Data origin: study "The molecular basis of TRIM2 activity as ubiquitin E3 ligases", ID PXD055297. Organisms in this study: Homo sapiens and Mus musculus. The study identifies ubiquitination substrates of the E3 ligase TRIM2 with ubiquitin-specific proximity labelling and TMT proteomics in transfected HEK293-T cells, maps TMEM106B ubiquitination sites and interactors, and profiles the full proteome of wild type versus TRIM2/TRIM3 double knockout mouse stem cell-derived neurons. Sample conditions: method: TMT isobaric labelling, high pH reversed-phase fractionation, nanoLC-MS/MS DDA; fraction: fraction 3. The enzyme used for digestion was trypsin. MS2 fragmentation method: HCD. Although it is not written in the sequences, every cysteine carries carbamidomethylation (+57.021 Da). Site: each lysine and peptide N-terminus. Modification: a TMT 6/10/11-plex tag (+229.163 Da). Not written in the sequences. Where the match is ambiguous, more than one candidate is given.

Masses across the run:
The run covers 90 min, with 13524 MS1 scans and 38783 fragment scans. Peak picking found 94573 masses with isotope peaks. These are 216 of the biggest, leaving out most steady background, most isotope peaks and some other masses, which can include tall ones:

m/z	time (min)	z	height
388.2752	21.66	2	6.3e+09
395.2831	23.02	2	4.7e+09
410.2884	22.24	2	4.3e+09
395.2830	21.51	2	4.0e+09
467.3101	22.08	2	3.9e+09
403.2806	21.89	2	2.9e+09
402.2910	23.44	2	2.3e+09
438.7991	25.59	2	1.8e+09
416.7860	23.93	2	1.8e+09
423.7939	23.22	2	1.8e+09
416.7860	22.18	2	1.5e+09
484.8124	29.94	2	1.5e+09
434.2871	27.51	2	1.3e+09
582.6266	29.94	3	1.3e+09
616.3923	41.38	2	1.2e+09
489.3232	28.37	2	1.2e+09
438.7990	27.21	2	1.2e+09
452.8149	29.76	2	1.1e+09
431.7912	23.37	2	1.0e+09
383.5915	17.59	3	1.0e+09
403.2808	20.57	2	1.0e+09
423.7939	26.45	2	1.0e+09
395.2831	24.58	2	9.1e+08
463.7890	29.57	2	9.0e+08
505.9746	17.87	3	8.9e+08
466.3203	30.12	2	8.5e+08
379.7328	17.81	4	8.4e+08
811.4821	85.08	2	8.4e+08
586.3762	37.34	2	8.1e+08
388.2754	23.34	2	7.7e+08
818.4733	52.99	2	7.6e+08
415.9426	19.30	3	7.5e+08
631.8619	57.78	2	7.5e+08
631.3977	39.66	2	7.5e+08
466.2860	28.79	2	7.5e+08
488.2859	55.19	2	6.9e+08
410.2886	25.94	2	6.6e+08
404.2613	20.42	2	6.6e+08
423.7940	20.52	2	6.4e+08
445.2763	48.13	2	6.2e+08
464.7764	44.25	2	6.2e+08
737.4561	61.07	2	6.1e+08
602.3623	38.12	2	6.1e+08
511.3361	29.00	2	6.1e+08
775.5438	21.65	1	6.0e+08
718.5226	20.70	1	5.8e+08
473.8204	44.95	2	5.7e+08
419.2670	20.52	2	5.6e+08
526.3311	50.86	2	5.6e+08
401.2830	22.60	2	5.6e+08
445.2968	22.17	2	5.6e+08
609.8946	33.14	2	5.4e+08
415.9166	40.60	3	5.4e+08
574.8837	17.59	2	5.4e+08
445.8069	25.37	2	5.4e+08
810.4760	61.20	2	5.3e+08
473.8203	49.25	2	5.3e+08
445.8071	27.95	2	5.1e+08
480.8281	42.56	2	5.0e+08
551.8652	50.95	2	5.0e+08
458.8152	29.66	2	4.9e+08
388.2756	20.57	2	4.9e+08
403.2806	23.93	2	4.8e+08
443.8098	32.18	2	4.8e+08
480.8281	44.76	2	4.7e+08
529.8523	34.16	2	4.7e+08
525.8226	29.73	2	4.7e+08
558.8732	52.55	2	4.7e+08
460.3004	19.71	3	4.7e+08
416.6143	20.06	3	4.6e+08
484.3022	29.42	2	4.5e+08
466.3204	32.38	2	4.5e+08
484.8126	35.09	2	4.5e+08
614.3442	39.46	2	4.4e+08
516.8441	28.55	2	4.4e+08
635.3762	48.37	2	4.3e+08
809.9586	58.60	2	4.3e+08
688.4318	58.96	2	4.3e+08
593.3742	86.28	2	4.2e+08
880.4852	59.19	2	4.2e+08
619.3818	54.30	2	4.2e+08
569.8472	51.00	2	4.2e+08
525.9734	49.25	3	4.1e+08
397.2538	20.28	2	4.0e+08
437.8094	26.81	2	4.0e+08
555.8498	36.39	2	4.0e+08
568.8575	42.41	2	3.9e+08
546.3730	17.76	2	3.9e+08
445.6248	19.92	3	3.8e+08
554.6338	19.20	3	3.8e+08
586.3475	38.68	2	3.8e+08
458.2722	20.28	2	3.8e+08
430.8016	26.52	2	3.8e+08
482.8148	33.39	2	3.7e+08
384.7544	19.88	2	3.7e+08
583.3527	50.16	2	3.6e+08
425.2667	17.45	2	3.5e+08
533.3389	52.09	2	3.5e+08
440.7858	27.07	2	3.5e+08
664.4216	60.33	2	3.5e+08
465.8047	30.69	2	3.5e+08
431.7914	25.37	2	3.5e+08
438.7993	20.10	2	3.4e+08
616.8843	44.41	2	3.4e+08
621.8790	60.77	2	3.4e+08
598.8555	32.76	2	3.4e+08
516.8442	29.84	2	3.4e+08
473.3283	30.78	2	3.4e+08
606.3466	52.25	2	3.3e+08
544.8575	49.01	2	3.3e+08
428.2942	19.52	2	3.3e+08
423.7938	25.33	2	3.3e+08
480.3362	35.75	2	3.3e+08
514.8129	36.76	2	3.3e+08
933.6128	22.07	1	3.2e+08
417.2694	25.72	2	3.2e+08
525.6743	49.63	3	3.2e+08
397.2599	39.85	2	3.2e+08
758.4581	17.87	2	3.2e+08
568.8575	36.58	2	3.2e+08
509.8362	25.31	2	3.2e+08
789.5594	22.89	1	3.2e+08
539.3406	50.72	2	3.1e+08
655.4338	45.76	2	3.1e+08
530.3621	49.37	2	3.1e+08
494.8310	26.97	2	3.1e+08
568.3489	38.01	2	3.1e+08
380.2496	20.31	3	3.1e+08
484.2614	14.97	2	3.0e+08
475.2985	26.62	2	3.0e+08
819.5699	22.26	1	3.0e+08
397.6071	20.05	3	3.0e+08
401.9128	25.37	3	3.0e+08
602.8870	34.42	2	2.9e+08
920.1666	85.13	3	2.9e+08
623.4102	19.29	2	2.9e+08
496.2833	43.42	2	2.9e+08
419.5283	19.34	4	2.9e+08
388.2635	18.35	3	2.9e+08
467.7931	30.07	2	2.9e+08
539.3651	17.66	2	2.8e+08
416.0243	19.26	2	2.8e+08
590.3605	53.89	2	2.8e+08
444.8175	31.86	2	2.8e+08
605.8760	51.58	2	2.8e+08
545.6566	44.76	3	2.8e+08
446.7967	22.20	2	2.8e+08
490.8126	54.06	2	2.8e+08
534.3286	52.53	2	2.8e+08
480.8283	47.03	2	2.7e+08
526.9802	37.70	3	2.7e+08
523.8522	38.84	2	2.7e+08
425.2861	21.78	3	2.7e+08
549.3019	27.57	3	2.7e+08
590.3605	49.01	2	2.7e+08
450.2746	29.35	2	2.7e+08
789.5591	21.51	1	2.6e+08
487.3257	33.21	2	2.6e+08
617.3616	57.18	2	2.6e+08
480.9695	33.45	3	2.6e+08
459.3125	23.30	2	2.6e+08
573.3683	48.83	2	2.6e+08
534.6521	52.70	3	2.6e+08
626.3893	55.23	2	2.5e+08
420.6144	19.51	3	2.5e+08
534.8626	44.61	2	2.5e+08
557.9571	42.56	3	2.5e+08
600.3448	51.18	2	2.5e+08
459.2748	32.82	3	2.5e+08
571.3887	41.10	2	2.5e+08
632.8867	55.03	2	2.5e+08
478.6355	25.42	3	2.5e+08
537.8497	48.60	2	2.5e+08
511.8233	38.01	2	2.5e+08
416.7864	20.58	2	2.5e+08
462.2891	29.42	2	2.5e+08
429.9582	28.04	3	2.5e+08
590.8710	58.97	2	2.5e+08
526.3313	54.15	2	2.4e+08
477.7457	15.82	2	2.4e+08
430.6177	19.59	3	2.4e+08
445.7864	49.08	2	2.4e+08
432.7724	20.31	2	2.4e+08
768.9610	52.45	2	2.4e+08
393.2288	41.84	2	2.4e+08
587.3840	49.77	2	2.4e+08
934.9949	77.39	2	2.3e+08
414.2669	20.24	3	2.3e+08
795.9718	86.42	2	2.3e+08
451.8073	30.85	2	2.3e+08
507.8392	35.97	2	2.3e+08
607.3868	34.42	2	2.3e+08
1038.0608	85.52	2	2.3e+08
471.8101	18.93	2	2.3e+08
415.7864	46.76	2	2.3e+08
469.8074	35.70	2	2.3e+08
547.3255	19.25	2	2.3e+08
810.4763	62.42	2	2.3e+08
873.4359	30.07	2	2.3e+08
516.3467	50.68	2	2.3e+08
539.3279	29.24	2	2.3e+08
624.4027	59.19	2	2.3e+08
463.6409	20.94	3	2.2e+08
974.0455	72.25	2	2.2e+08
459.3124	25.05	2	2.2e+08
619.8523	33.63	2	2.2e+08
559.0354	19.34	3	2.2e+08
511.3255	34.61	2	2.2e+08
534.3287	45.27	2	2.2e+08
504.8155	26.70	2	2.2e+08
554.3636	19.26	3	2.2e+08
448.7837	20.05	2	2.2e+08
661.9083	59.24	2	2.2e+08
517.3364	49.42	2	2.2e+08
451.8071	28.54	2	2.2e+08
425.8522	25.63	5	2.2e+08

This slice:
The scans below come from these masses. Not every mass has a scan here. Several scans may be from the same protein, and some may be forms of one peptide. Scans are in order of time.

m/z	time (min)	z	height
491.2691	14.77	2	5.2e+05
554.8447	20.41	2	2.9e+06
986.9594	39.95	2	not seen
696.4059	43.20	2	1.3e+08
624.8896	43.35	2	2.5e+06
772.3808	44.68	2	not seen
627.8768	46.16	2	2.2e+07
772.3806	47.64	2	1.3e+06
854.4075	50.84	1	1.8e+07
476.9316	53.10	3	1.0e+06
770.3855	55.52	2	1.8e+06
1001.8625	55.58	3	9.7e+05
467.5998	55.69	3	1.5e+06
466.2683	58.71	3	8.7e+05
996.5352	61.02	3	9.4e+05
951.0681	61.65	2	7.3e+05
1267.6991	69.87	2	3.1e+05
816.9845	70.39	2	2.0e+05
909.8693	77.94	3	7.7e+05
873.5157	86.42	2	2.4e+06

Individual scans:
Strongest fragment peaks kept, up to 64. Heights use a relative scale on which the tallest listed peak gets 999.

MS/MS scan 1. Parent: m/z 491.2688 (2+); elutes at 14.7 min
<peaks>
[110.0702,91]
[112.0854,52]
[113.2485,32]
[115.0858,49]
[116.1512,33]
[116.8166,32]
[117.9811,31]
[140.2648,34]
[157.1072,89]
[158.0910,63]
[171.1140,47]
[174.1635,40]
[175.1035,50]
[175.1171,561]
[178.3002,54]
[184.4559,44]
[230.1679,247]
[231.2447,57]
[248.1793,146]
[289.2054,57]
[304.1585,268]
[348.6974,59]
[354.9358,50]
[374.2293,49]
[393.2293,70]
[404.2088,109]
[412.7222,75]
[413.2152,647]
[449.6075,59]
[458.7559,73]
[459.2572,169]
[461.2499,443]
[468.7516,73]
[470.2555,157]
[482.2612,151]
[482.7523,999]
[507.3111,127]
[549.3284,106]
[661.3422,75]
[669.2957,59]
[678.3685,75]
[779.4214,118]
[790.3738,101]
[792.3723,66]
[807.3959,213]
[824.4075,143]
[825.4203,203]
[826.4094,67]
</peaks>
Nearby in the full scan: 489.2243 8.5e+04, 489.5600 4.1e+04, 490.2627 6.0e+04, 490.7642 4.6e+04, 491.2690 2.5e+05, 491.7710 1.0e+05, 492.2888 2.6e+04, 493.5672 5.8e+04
Fragment assignments: no assignments
Leading candidate: no reliable match

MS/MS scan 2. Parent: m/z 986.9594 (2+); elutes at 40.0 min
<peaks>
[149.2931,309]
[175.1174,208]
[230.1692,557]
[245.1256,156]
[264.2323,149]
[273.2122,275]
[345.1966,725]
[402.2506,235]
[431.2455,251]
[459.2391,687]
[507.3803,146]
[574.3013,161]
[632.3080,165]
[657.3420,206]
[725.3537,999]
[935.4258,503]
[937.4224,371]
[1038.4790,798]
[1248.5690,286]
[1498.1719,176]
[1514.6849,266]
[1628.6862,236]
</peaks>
Fragment assignments: 175.12 y1, 725.35 y7, 937.42 y9, 1038.48 y10, 1514.68 y14, 1628.69 y15, 345.20 b1, 459.24 b2, 657.34 b4, 935.43 b6, 1248.57 b9, 245.13 y2-NH3, 431.25 a2, 230.17 intact tag
Leading candidate: DNPTYDTPDAGTSFSR
How sure: 0.90
Other contenders: none found
Protein: SH2B adapter protein 2 (Sh2b2, Q9JID9)

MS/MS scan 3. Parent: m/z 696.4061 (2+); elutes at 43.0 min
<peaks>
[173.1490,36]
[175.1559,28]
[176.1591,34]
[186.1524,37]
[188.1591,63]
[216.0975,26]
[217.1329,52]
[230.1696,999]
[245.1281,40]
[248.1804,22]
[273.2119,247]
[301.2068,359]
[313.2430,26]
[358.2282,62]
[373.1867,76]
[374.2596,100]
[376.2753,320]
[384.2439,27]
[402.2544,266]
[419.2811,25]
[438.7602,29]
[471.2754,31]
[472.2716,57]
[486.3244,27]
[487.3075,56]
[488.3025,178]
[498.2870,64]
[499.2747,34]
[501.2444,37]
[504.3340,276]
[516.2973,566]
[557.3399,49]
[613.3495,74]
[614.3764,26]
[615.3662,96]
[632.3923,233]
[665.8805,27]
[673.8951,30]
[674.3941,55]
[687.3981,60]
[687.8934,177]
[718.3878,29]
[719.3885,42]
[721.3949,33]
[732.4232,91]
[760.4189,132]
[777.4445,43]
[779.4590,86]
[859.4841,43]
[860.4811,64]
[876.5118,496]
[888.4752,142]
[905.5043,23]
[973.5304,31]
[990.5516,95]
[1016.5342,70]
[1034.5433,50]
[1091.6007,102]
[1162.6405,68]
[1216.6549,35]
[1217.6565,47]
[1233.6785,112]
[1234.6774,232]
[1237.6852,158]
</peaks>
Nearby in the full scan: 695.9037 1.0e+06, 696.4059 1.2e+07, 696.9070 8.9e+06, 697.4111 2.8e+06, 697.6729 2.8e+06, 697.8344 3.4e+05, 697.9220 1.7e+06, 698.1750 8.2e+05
Fragment assignments: 376.28 y1, 504.33 y2, 632.39 y3, 779.46 y4, 876.51 y5, 438.76 y5++, 990.55 y6, 1091.60 y7, 301.21 b1, 402.25 b2, 516.30 b3, 613.35 b4, 760.42 b5, 888.48 b6, 1016.53 b7, 486.32 y2-H2O, 487.31 y2-NH3, 615.37 y3-NH3, 859.48 y5-NH3, 973.53 y6-NH3, 384.24 b2-H2O, 498.29 b3-H2O, 499.27 b3-NH3, 273.21 a1, 374.26 a2, 488.30 a3, 732.42 a5, 860.48 a6, 687.40 prec-H2O++, 687.89 prec-NH3++, 216.10 int(TN), 217.13 int(PF-CO), 245.13 int(PF), 373.19 int(PFQ), 501.24 int(PFQQ), 230.17 intact tag
Leading candidate: ATNPFQQK
How sure: 0.99
Other contenders: none found
Protein: Protein tweety homolog 3 (Ttyh3, Q6P5F7)

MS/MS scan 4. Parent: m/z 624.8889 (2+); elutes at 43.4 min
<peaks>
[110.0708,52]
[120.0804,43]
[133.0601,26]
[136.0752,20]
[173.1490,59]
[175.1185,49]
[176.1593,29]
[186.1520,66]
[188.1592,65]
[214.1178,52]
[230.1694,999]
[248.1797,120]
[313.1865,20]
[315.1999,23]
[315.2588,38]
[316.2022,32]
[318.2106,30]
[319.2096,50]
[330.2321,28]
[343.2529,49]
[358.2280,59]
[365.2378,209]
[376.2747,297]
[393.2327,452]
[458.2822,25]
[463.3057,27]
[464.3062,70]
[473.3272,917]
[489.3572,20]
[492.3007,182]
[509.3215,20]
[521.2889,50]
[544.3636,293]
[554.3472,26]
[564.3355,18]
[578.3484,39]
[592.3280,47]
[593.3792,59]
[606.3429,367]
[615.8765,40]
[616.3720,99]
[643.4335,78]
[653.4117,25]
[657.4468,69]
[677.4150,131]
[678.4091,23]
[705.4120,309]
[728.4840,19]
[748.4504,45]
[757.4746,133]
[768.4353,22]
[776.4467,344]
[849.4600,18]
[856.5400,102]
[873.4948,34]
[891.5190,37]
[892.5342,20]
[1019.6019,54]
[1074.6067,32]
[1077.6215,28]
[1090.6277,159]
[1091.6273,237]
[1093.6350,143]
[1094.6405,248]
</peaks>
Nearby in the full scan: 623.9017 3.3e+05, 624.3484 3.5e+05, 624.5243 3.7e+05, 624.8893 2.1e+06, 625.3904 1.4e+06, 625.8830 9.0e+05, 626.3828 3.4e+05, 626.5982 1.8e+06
Fragment assignments: 376.27 y1, 473.33 y2, 544.36 y3, 643.43 y4, 757.47 y5, 856.54 y6, 393.23 b1, 492.30 b2, 606.34 b3, 705.41 b4, 776.45 b5, 873.49 b6, 365.24 a1, 464.31 a2, 578.35 a3, 677.42 a4, 748.45 a5, 615.88 prec-H2O++, 616.37 prec-NH3++, 214.12 int(VN), 313.19 int(VNV), 136.08 Y immonium, 230.17 intact tag
Leading candidate: YVNVAPK
How sure: 0.99
Other contenders: none found
Protein: Vascular cell adhesion protein 1 (Vcam1, P29533)

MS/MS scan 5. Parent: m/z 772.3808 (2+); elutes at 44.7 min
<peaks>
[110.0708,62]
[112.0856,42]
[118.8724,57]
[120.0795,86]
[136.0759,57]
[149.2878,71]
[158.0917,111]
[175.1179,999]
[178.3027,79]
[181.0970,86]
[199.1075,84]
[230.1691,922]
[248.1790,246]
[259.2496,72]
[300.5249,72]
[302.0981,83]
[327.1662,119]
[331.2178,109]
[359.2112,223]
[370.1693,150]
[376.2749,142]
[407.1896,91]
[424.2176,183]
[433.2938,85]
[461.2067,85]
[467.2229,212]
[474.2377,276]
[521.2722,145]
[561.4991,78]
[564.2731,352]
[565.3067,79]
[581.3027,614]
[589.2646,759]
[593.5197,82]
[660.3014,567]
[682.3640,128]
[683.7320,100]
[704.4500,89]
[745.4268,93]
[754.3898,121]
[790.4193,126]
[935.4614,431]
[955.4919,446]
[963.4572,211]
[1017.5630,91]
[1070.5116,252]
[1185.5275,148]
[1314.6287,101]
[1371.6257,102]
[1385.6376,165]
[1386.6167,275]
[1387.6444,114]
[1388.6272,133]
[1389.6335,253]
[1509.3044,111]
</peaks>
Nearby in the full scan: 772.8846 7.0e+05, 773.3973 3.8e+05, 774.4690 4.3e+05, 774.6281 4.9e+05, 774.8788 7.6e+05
Fragment assignments: 175.12 y1, 581.30 y5, 955.49 y8, 359.21 b1, 474.24 b2, 589.26 b3, 660.30 b4, 963.46 b6, 158.09 y1-NH3, 370.17 y3-NH3, 467.22 y4-NH3, 564.27 y5-NH3, 331.22 a1, 935.46 a6, 302.10 int(DDA), 407.19 int(PPPD), 112.09 R-NH3 immonium, 230.17 intact tag
Leading candidate: EDDALW(+3.99)PPPDR
How sure: 0.90
Other contenders: none found
Protein: Protein mago nashi homolog 2 (Magohb, Q9CQL1) (or a close relative)

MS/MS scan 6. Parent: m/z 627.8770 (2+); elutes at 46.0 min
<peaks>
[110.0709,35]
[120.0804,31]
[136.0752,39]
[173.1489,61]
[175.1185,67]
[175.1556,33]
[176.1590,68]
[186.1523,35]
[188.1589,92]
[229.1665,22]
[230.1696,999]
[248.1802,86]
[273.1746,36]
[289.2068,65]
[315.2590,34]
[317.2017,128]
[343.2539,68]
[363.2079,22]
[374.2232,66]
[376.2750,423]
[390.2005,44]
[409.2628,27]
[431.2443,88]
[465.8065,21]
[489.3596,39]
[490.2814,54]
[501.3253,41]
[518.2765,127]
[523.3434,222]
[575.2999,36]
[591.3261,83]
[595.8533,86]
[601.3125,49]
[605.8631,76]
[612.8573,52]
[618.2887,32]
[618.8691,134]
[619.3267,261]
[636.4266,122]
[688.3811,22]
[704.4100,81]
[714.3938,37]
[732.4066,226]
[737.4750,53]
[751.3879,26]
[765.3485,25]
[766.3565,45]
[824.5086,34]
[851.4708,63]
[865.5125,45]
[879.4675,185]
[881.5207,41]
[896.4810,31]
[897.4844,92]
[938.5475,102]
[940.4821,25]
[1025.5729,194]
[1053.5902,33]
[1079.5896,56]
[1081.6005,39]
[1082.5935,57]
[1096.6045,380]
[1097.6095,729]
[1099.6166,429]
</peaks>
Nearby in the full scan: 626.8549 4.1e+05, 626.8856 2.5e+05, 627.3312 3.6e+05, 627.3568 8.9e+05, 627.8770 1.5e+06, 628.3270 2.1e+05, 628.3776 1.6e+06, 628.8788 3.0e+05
Fragment assignments: 376.28 y1, 523.34 y2, 636.43 y3, 737.48 y4, 824.51 y5, 881.52 y6, 938.55 y7, 317.20 b1, 374.22 b2, 431.24 b3, 518.28 b4, 619.33 b5, 732.41 b6, 879.47 b7, 601.31 b5-H2O, 714.39 b6-H2O, 289.21 a1, 490.28 a4, 591.33 a5, 704.41 a6, 618.87 prec-H2O++, 120.08 F immonium, 230.17 intact tag
Leading candidate: SGGSTLFK
How sure: 0.99
Other contenders: none found
Protein: Alpha-centractin (Actr1a, P61164) (or a close relative)

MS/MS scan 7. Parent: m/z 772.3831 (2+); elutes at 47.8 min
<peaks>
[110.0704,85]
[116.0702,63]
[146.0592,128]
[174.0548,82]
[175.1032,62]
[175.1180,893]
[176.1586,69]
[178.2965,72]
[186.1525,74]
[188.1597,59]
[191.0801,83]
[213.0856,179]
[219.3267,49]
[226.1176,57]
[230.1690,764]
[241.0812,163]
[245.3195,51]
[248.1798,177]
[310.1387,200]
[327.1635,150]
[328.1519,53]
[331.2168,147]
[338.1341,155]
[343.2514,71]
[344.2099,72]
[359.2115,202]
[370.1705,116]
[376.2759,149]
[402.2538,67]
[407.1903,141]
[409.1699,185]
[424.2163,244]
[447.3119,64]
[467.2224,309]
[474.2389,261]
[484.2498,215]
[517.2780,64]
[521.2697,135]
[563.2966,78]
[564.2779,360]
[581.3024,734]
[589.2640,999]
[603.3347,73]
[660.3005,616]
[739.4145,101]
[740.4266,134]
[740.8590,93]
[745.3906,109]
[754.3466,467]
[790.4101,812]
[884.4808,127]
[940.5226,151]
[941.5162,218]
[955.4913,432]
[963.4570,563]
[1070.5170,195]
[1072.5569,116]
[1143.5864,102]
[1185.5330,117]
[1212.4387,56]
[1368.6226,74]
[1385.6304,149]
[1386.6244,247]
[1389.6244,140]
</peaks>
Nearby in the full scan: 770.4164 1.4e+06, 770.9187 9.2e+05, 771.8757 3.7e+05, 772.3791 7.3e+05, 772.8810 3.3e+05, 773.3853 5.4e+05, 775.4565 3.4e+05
Same precursor as scan 5, but 3 min later. The peaks in common include scan 5's b1, b2, b3, b4, b6, y1, y5 and y8.
Fragment assignments: 175.12 y1, 484.25 y4, 581.30 y5, 955.49 y8, 1070.52 y9, 359.21 b1, 474.24 b2, 589.26 b3, 660.30 b4, 963.46 b6, 370.17 y3-NH3, 467.22 y4-NH3, 563.30 y5-H2O, 564.28 y5-NH3, 754.35 y6-NH3, 331.22 a1, 213.09 int(PD), 310.14 int(PPD), 407.19 int(PPPD), 230.17 intact tag
Leading candidate: EDDALW(+3.99)PPPDR
How sure: 0.90
Other contenders: none found
Protein: Protein mago nashi homolog 2 (Magohb, Q9CQL1) (or a close relative)

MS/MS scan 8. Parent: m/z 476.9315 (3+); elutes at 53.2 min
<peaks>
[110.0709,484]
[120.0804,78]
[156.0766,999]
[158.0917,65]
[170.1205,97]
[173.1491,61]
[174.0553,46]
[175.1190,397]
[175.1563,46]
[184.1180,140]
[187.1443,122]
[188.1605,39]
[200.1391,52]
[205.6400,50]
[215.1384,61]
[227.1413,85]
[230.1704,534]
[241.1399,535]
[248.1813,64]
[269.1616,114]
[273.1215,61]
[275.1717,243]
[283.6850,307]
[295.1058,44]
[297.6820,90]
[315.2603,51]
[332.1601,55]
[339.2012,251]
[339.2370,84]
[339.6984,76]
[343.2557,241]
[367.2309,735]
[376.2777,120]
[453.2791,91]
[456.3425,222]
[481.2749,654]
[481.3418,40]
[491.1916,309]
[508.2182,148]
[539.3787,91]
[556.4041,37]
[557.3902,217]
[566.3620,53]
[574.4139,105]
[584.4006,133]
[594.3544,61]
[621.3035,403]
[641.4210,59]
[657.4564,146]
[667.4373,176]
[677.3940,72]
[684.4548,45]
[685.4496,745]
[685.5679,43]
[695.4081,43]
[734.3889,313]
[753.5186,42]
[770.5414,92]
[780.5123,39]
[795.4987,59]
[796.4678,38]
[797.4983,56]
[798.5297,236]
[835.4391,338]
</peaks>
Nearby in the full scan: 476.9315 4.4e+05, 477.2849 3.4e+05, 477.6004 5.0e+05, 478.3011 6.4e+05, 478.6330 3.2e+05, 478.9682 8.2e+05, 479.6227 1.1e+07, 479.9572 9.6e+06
Fragment assignments: 175.12 y1, 508.22 y3, 621.30 y4, 734.39 y5, 835.44 y6, 367.23 b1, 184.12 b1++, 481.27 b2, 241.14 b2++, 594.35 b3, 297.68 b3++, 695.41 b4, 158.09 y1-NH3, 273.12 y2-NH3, 491.19 y3-NH3, 677.39 b4-H2O, 339.20 b4-H2O++, 339.70 b4-NH3++, 339.24 a1, 453.28 a2, 566.36 a3, 187.14 int(IT-CO), 215.14 int(IT), 332.16 int(LW(+31.99)), 110.07 H immonium, 230.17 intact tag
Leading candidate: HNITLLW(+31.99)DR
How sure: 0.90
Other contenders: none found
Protein: Mitochondrial disaggregase (Clpb, Q60649)

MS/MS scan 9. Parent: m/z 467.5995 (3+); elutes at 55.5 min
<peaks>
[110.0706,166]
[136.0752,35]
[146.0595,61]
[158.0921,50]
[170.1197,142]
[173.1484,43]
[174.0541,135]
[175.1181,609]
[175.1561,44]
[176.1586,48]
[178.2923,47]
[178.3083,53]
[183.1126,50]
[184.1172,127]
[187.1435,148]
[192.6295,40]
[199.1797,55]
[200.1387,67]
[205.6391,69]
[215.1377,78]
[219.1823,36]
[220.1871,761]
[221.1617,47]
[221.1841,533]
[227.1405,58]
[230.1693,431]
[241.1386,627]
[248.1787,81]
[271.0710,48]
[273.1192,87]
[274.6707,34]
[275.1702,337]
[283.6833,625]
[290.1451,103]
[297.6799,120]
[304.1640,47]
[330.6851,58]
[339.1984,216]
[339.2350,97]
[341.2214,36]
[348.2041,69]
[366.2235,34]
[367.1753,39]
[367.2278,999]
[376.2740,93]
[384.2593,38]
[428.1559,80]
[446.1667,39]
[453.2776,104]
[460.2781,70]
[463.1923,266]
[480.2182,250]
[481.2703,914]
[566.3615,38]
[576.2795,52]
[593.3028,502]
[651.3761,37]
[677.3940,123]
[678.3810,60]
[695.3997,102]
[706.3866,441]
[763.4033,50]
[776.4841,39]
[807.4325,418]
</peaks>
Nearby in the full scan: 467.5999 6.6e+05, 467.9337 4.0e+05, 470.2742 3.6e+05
Compared with scan 8, the neutral mass is about 28.00 Da lighter. Recurring here: that scan's b1, b1++, b2, b2++, b3++, b4 and y1. Shifted by that mass: scan 8's y3 to 480.22, y4 to 593.30, y5 to 706.39, y6 to 807.43.
Fragment assignments: 175.12 y1, 290.15 y2, 480.22 y3, 593.30 y4, 706.39 y5, 807.43 y6, 367.23 b1, 184.12 b1++, 481.27 b2, 241.14 b2++, 297.68 b3++, 695.40 b4, 348.20 b4++, 158.09 y1-NH3, 273.12 y2-NH3, 463.19 y3-NH3, 576.28 y4-NH3, 677.39 b4-H2O, 678.38 b4-NH3, 339.20 b4-H2O++, 339.24 a1, 453.28 a2, 566.36 a3, 187.14 int(IT-CO), 215.14 int(IT), 304.16 int(LW(+3.99)), 110.07 H immonium, 230.17 intact tag
Leading candidate: HNITLLW(+3.99)DR
How sure: 0.90
Other contenders: none found
Protein: Mitochondrial disaggregase (Clpb, Q60649)

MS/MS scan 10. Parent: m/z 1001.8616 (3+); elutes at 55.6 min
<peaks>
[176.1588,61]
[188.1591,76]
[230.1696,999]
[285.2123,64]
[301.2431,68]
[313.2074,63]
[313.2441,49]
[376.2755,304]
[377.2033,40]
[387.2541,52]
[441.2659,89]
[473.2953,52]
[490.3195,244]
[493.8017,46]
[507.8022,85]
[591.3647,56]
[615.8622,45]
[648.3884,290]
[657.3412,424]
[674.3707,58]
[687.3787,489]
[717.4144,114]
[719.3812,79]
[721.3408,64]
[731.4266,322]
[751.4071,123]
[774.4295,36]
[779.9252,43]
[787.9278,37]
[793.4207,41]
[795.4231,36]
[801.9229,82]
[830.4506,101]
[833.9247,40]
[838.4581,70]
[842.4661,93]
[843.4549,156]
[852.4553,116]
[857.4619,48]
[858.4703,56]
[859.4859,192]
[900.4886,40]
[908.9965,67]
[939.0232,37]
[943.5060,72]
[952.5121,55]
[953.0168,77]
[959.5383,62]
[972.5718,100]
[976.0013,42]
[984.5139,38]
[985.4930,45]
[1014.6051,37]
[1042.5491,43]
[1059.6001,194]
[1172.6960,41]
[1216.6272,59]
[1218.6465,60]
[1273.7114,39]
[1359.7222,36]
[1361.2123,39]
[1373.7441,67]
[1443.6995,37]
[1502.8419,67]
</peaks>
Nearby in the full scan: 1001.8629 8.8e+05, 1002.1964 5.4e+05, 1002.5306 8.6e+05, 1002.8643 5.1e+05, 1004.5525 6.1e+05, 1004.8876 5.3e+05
Fragment assignments: 376.28 y1, 490.32 y2, 591.36 y3, 648.39 y4, 795.42 y5, 377.20 b1, 721.34 b4, 719.38 b8++, 833.92 b10++, 984.51 b13++, 473.30 y2-NH3, 731.43 y5-CH4SO, 859.49 y6-CH4SO, 972.57 y7-CH4SO, 1059.60 y8-CH4SO, 1502.84 y12-CH4SO, 441.27 b2-CH4SO, 657.34 b4-CH4SO, 1014.61 b5-CH4SO, 1373.74 b8-CH4SO, 976.00 b13-NH3++, 230.17 intact tag
Leading candidate: M(+15.99)QTDKPFDQTTISLQM(+15.99)GTNK
How sure: 0.99
Other contenders: none found
Protein: Calponin-3 (Cnn3, Q9DAW9)

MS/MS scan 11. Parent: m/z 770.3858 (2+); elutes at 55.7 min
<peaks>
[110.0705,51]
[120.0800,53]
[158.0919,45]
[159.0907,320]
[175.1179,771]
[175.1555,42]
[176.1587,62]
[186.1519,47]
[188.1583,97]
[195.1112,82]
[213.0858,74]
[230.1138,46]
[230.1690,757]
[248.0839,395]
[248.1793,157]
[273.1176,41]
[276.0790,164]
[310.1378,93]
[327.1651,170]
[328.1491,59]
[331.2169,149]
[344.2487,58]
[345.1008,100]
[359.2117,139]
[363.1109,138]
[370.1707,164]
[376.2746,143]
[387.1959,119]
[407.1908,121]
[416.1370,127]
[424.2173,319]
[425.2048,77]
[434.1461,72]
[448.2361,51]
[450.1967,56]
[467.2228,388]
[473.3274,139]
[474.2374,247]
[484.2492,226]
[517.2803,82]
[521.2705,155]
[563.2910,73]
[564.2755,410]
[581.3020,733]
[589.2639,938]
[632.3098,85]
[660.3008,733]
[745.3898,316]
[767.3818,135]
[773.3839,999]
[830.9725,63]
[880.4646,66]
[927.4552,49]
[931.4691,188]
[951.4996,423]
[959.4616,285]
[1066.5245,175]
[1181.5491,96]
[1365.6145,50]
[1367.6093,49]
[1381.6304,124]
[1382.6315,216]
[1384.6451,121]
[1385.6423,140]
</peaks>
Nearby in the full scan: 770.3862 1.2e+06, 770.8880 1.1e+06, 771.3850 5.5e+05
Compared with scan 5, the neutral mass is about 3.99 Da lighter. The peaks in common include scan 5's b1, b2, b3, b4, y1 and y5. Moved by the same mass: scan 5's b6 to 959.46, y8 to 951.50.
Fragment assignments: 175.12 y1, 387.20 y3, 484.25 y4, 581.30 y5, 767.38 y6, 880.46 y7, 951.50 y8, 1066.52 y9, 1181.55 y10, 359.21 b1, 474.24 b2, 589.26 b3, 660.30 b4, 773.38 b5, 959.46 b6, 158.09 y1-NH3, 273.12 y2-NH3, 370.17 y3-NH3, 467.22 y4-NH3, 563.29 y5-H2O, 564.28 y5-NH3, 331.22 a1, 632.31 a4, 745.39 a5, 931.47 a6, 195.11 int(PP), 213.09 int(PD), 310.14 int(PPD), 407.19 int(PPPD), 159.09 W immonium, 230.17 intact tag
Leading candidate: EDDALWPPPDR
How sure: 0.99
Other contenders: none found
Protein: Protein mago nashi homolog 2 (Magohb, Q9CQL1) (or a close relative)

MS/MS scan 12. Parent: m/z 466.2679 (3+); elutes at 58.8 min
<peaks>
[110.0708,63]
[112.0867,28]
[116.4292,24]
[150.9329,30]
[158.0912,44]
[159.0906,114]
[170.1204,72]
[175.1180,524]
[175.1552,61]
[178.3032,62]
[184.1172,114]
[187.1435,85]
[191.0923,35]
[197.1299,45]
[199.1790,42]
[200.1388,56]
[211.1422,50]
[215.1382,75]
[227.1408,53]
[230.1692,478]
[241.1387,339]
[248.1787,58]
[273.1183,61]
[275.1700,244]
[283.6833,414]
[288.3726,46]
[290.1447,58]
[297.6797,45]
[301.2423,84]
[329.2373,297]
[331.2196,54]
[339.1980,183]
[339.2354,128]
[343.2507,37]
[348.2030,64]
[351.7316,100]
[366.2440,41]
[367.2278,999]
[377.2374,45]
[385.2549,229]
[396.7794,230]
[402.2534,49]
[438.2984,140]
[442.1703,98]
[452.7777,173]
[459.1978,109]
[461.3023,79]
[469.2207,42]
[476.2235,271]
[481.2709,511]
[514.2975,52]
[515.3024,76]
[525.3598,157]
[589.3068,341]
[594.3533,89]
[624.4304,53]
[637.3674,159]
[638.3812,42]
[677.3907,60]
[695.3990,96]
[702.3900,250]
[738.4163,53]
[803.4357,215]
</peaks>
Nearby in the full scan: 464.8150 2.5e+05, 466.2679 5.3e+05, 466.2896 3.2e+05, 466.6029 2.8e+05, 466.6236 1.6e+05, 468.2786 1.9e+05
Compared with scan 9, the neutral mass is about 3.99 Da lighter. The peaks in common include scan 9's b1++, b2, b2++, b3++, b4, b4++, y1 and y2. Moved by the same mass: that scan's y3 to 476.22, y4 to 589.31, y5 to 702.39, y6 to 803.44.
Fragment assignments: 175.12 y1, 290.14 y2, 476.22 y3, 589.31 y4, 702.39 y5, 803.44 y6, 367.23 b1, 184.12 b1++, 481.27 b2, 241.14 b2++, 594.35 b3, 297.68 b3++, 695.40 b4, 348.20 b4++, 158.09 y1-NH3, 273.12 y2-NH3, 459.20 y3-NH3, 677.39 b4-H2O, 339.20 b4-H2O++, 452.78 b6-NH3++, 339.24 a1, 187.14 int(IT-CO), 215.14 int(IT), 514.30 int(TLLW), 110.07 H immonium, 112.09 R-NH3 immonium, 159.09 W immonium, 230.17 intact tag
Leading candidate: HNITLLWDR
How sure: 0.99
Other contenders: none found
Protein: Mitochondrial disaggregase (Clpb, Q60649)

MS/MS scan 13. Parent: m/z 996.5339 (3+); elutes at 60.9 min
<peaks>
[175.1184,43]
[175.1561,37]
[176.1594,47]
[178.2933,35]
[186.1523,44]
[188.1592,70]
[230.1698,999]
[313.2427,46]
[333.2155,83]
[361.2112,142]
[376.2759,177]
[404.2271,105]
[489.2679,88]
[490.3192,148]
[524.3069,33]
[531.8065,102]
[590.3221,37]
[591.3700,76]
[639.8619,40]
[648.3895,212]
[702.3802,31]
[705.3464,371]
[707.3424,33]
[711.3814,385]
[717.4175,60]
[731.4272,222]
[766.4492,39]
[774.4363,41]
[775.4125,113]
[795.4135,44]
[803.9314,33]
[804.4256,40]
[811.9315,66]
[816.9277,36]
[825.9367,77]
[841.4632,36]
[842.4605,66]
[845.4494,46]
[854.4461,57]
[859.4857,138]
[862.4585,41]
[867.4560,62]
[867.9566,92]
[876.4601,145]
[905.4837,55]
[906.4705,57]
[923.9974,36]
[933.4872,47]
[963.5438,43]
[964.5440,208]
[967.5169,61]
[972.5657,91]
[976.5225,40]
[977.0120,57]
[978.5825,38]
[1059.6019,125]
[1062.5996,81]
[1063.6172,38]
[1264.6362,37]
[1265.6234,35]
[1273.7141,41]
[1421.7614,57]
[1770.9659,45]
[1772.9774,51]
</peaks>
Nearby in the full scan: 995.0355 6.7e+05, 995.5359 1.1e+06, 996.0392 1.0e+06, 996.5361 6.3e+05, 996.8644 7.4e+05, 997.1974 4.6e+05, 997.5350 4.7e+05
Compared with scan 10, the neutral mass is about 15.98 Da lighter. The peaks in common include that scan's y1, y2, y3, y4 and y5. Moved by the same mass, divided by the ion's charge: scan 10's b1 to 361.21, b4 to 705.35, b8++ to 711.38, b10++ to 825.94, b13++ to 976.52.
Fragment assignments: 376.28 y1, 490.32 y2, 591.37 y3, 648.39 y4, 795.41 y5, 361.21 b1, 489.27 b2, 590.32 b3, 705.35 b4, 1062.60 b5, 531.81 b5++, 1421.76 b8, 711.38 b8++, 775.41 b9++, 825.94 b10++, 876.46 b11++, 976.52 b13++, 731.43 y5-CH4SO, 859.49 y6-CH4SO, 905.48 y6-H2O, 906.47 y6-NH3, 972.57 y7-CH4SO, 1059.60 y8-CH4SO, 702.38 b8-H2O++, 816.93 b10-H2O++, 867.46 b11-H2O++, 867.96 b11-NH3++, 924.00 b12-H2O++, 967.52 b13-H2O++, 333.22 a1, 717.42 int(DKPF), 230.17 intact tag
Leading candidate: MQTDKPFDQTTISLQM(+15.99)GTNK
How sure: 0.99
Other contenders: none found
Protein: Calponin-3 (Cnn3, Q9DAW9)

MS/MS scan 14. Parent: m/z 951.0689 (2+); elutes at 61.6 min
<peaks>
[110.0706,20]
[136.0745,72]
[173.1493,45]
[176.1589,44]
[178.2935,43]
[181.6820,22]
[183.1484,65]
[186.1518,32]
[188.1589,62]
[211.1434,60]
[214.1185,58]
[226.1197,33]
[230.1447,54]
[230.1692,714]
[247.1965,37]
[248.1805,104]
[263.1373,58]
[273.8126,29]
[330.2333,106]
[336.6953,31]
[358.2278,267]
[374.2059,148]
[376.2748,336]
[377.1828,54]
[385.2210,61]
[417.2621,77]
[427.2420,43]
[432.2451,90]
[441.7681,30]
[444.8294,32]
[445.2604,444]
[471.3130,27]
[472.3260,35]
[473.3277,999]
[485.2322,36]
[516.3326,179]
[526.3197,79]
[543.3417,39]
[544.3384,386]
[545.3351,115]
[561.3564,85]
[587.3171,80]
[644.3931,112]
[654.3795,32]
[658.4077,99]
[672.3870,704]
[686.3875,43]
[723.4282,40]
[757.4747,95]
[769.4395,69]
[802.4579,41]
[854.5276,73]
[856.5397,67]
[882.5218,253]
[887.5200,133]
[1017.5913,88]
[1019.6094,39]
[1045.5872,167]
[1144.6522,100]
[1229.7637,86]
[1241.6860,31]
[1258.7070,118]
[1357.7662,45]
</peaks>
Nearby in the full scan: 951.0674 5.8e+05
Compared with scan 4, the neutral mass is about 652.36 Da heavier. Recurring here: that scan's y1, y2, y5 and y6. Shifted by that mass: that scan's b1 to 1045.59 (b7 here), b2 to 1144.65 (b8 here), b3 to 1258.71 (b9 here), b4 to 1357.77 (b10 here).
Fragment assignments: 376.27 y1, 473.33 y2, 757.47 y5, 856.54 y6, 1019.61 y7, 358.23 b1, 445.26 b2, 672.39 b4, 769.44 b5, 882.52 b6, 1045.59 b7, 1144.65 b8, 1258.71 b9, 1357.77 b10, 526.32 b3-H2O, 654.38 b4-H2O, 330.23 a1, 417.26 a2, 516.33 a3, 644.39 a4, 854.53 a6, 1017.59 a7, 183.15 int(PL-CO), 211.14 int(PL), 214.12 int(VN), 226.12 int(QP), 263.14 int(YV), 374.21 int(PLY), 377.18 int(YVN), 587.32 int(PLYVN), 686.39 int(PLYVNV), 136.07 Y immonium, 230.17 intact tag
Leading candidate: QSVQPLYVNVAPK
How sure: 0.99
Other contenders: none found
Protein: Vascular cell adhesion protein 1 (Vcam1, P29533)

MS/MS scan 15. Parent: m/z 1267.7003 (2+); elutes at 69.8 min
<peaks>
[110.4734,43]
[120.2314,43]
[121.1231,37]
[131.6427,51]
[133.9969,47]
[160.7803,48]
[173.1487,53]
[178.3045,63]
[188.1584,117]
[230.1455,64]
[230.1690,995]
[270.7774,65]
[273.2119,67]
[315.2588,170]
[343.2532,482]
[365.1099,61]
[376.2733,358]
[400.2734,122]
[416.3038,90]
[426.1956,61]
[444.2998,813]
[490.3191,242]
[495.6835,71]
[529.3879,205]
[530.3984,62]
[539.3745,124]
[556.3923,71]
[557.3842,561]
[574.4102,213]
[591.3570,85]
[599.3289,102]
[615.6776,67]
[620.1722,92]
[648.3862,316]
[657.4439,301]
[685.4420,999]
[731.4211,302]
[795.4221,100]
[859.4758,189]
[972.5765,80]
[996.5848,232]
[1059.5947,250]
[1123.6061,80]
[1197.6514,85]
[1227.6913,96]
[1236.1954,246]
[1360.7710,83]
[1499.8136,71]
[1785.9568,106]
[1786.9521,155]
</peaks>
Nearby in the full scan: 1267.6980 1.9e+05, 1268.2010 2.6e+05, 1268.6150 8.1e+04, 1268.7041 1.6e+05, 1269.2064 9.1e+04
Fragment assignments: 376.27 y1, 490.32 y2, 591.36 y3, 648.39 y4, 795.42 y5, 1123.61 y8, 343.25 b1, 444.30 b2, 557.38 b3, 685.44 b4, 996.58 b7, 1197.65 b9, 731.42 y5-CH4SO, 859.48 y6-CH4SO, 1059.59 y8-CH4SO, 1785.96 y15-CH4SO, 539.37 b3-H2O, 315.26 a1, 416.30 a2, 529.39 a3, 657.44 a4, 426.20 int(PVDN), 230.17 intact tag, 1786.95 y15-CH4SO M+1
Leading candidate: LTLQPVDNSTISLQM(+15.99)GTNK
How sure: 0.99
Other contenders: none found
Protein: Calponin-3 (Cnn3, Q9DAW9)

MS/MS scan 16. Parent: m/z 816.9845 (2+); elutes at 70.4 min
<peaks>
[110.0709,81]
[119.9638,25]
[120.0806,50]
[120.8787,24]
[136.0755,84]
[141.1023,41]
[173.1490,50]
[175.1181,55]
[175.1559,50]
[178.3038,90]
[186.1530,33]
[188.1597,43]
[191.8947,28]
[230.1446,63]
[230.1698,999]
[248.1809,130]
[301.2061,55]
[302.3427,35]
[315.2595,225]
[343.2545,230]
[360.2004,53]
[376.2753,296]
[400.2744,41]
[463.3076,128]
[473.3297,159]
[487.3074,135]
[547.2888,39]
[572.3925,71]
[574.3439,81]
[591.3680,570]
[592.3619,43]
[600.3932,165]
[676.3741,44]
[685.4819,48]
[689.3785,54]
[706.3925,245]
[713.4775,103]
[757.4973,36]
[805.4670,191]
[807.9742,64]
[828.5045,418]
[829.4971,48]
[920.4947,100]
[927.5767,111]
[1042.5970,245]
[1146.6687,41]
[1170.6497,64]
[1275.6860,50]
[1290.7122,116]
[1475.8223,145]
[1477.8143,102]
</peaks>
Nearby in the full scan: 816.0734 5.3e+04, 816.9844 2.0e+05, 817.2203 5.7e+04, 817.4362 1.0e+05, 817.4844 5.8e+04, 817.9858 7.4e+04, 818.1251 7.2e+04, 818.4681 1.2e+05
Fragment assignments: 376.28 y1, 463.31 y2, 591.37 y3, 706.39 y4, 805.47 y5, 920.49 y6, 1146.67 y8, 1290.71 y10, 343.25 b1, 400.27 b2, 487.31 b3, 600.39 b4, 713.48 b5, 828.50 b6, 927.58 b7, 1042.60 b8, 1170.65 b9, 574.34 y3-NH3, 689.38 y4-NH3, 315.26 a1, 685.48 a5, 807.97 prec-H2O++, 230.17 intact tag
Leading candidate: IGSLIDVN(+0.98)QSK
How sure: 0.99
Other contenders: none found
Protein: Protein mago nashi homolog 2 (Magohb, Q9CQL1) (or a close relative)

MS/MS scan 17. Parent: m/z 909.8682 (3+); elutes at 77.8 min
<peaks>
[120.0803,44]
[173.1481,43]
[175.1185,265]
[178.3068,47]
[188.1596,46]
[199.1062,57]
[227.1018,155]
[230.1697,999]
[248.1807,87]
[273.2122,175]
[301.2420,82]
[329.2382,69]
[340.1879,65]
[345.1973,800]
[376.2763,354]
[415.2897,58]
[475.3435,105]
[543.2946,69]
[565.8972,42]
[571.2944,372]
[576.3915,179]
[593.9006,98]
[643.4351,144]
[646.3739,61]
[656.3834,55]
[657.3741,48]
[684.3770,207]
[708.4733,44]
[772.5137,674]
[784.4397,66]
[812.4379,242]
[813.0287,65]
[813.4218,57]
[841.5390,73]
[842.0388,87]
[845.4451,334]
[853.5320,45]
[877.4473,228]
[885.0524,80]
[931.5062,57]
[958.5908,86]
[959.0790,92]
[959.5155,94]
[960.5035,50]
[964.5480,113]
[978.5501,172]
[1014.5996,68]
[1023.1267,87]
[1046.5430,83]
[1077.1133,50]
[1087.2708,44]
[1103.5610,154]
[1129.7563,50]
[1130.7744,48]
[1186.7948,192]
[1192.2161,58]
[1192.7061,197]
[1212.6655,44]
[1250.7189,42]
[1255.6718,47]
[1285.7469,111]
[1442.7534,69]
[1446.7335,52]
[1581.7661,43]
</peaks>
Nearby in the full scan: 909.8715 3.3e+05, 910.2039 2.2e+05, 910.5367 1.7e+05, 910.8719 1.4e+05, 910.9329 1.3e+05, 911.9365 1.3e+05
Fragment assignments: 376.28 y1, 475.34 y2, 576.39 y3, 772.51 y5, 1186.79 y7, 593.90 y7++, 643.44 y8++, 813.03 y11++, 841.54 y12++, 885.05 y13++, 958.59 y14++, 1192.22 y18++, 345.20 b1, 571.29 b3, 684.38 b4, 812.44 b5, 959.52 b6, 1046.54 b7, 1103.56 b8, 1442.75 b11, 978.55 b14++, 543.29 a3, 656.38 a4, 784.44 a5, 931.51 a6, 199.11 int(PE-CO), 227.10 int(PE), 340.19 int(PEI), 415.29 int(GK), 853.53 int(PLEVGK), 120.08 F immonium, 230.17 intact tag, 842.04 y12++ M+1
Leading candidate: DPEIQFSGPLEVGKPVTVK
How sure: 0.99
Other contenders: none found
Protein: Vascular cell adhesion protein 1 (Vcam1, P29533)

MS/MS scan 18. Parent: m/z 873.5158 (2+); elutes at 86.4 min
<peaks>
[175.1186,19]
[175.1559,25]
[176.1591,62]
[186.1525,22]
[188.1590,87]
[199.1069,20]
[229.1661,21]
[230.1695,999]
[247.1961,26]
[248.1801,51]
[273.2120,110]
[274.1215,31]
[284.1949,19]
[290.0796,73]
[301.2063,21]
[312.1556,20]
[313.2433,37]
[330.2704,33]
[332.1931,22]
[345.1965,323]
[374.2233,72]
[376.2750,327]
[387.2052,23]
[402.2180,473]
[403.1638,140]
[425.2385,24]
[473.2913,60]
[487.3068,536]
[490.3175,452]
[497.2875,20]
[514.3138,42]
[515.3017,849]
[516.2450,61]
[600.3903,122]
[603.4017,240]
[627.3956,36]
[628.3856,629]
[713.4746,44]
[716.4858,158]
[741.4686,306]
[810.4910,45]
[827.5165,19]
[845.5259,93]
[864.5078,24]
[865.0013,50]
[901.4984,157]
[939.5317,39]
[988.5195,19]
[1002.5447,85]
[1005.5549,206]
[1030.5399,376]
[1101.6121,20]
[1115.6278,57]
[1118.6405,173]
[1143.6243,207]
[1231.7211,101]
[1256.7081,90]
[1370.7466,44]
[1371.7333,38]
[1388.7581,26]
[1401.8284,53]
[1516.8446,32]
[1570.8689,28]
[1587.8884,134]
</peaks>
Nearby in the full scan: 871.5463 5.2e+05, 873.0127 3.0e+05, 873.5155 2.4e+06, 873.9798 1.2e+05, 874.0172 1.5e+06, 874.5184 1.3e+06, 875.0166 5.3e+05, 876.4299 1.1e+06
Fragment assignments: 376.28 y1, 490.32 y2, 603.40 y3, 716.49 y4, 845.53 y5, 1005.55 y6, 1118.64 y7, 1231.72 y8, 1401.83 y10, 345.20 b1, 402.22 b2, 515.30 b3, 628.39 b4, 741.47 b5, 901.50 b6, 1030.54 b7, 1143.62 b8, 1256.71 b9, 1370.75 b10, 473.29 y2-NH3, 827.52 y5-H2O, 1101.61 y7-NH3, 497.29 b3-H2O, 374.22 a2, 487.31 a3, 600.39 a4, 713.47 a5, 1002.54 a7, 1115.63 a8, 864.51 prec-H2O++, 865.00 prec-NH3++, 274.12 int(LC), 284.19 int(GII), 290.08 int(CE), 387.21 int(ILC), 403.16 int(LCE), 516.25 int(ILCE), 230.17 intact tag
Leading candidate: DGIILCELINK
How sure: 0.99
Other contenders: none found
Protein: Calponin-3 (Cnn3, Q9DAW9)

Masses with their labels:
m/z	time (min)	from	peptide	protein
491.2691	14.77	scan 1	not assigned	-
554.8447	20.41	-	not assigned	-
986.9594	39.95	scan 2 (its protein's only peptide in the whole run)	DNPTYDTPDAGTSFSR	Sh2b2 (rests on one peptide)
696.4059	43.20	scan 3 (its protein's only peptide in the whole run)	ATNPFQQK	Ttyh3 (rests on one peptide)
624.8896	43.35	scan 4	YVNVAPK	Vcam1
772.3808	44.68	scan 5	EDDALW(+3.99)PPPDR	Magohb (or a close relative)
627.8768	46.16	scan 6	SGGSTLFK	Actr1a (or a close relative)
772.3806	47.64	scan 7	EDDALW(+3.99)PPPDR	Magohb (or a close relative)
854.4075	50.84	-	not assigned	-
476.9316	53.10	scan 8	HNITLLW(+31.99)DR	Clpb
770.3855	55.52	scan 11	EDDALWPPPDR	Magohb (or a close relative)
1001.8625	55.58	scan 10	M(+15.99)QTDKPFDQTTISLQM(+15.99)GTNK	Cnn3
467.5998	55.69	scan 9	HNITLLW(+3.99)DR	Clpb
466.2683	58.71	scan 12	HNITLLWDR	Clpb
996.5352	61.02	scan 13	MQTDKPFDQTTISLQM(+15.99)GTNK	Cnn3
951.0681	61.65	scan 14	QSVQPLYVNVAPK	Vcam1
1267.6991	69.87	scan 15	LTLQPVDNSTISLQM(+15.99)GTNK	Cnn3
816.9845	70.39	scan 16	IGSLIDVN(+0.98)QSK	Magohb (or a close relative)
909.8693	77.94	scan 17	DPEIQFSGPLEVGKPVTVK	Vcam1
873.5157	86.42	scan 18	DGIILCELINK	Cnn3

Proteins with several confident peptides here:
- Scans 4, 14 and 17: 3 peptides of Vascular cell adhesion protein 1 (Vcam1, P29533). These scans cover residues 118-136 and 500-512 of its 739 residues.
- Scans 5, 7, 11 and 16: 2 peptides of Protein mago nashi homolog 2 (Magohb, Q9CQL1). These scans cover residues 72-82 and 104-114 of its 146 residues. Each could also come from a close relative.
- Scans 10, 13, 15 and 18: 3 peptides of Calponin-3 (Cnn3, Q9DAW9). These scans cover residues 54-64, 193-212 and 233-251 of its 330 residues.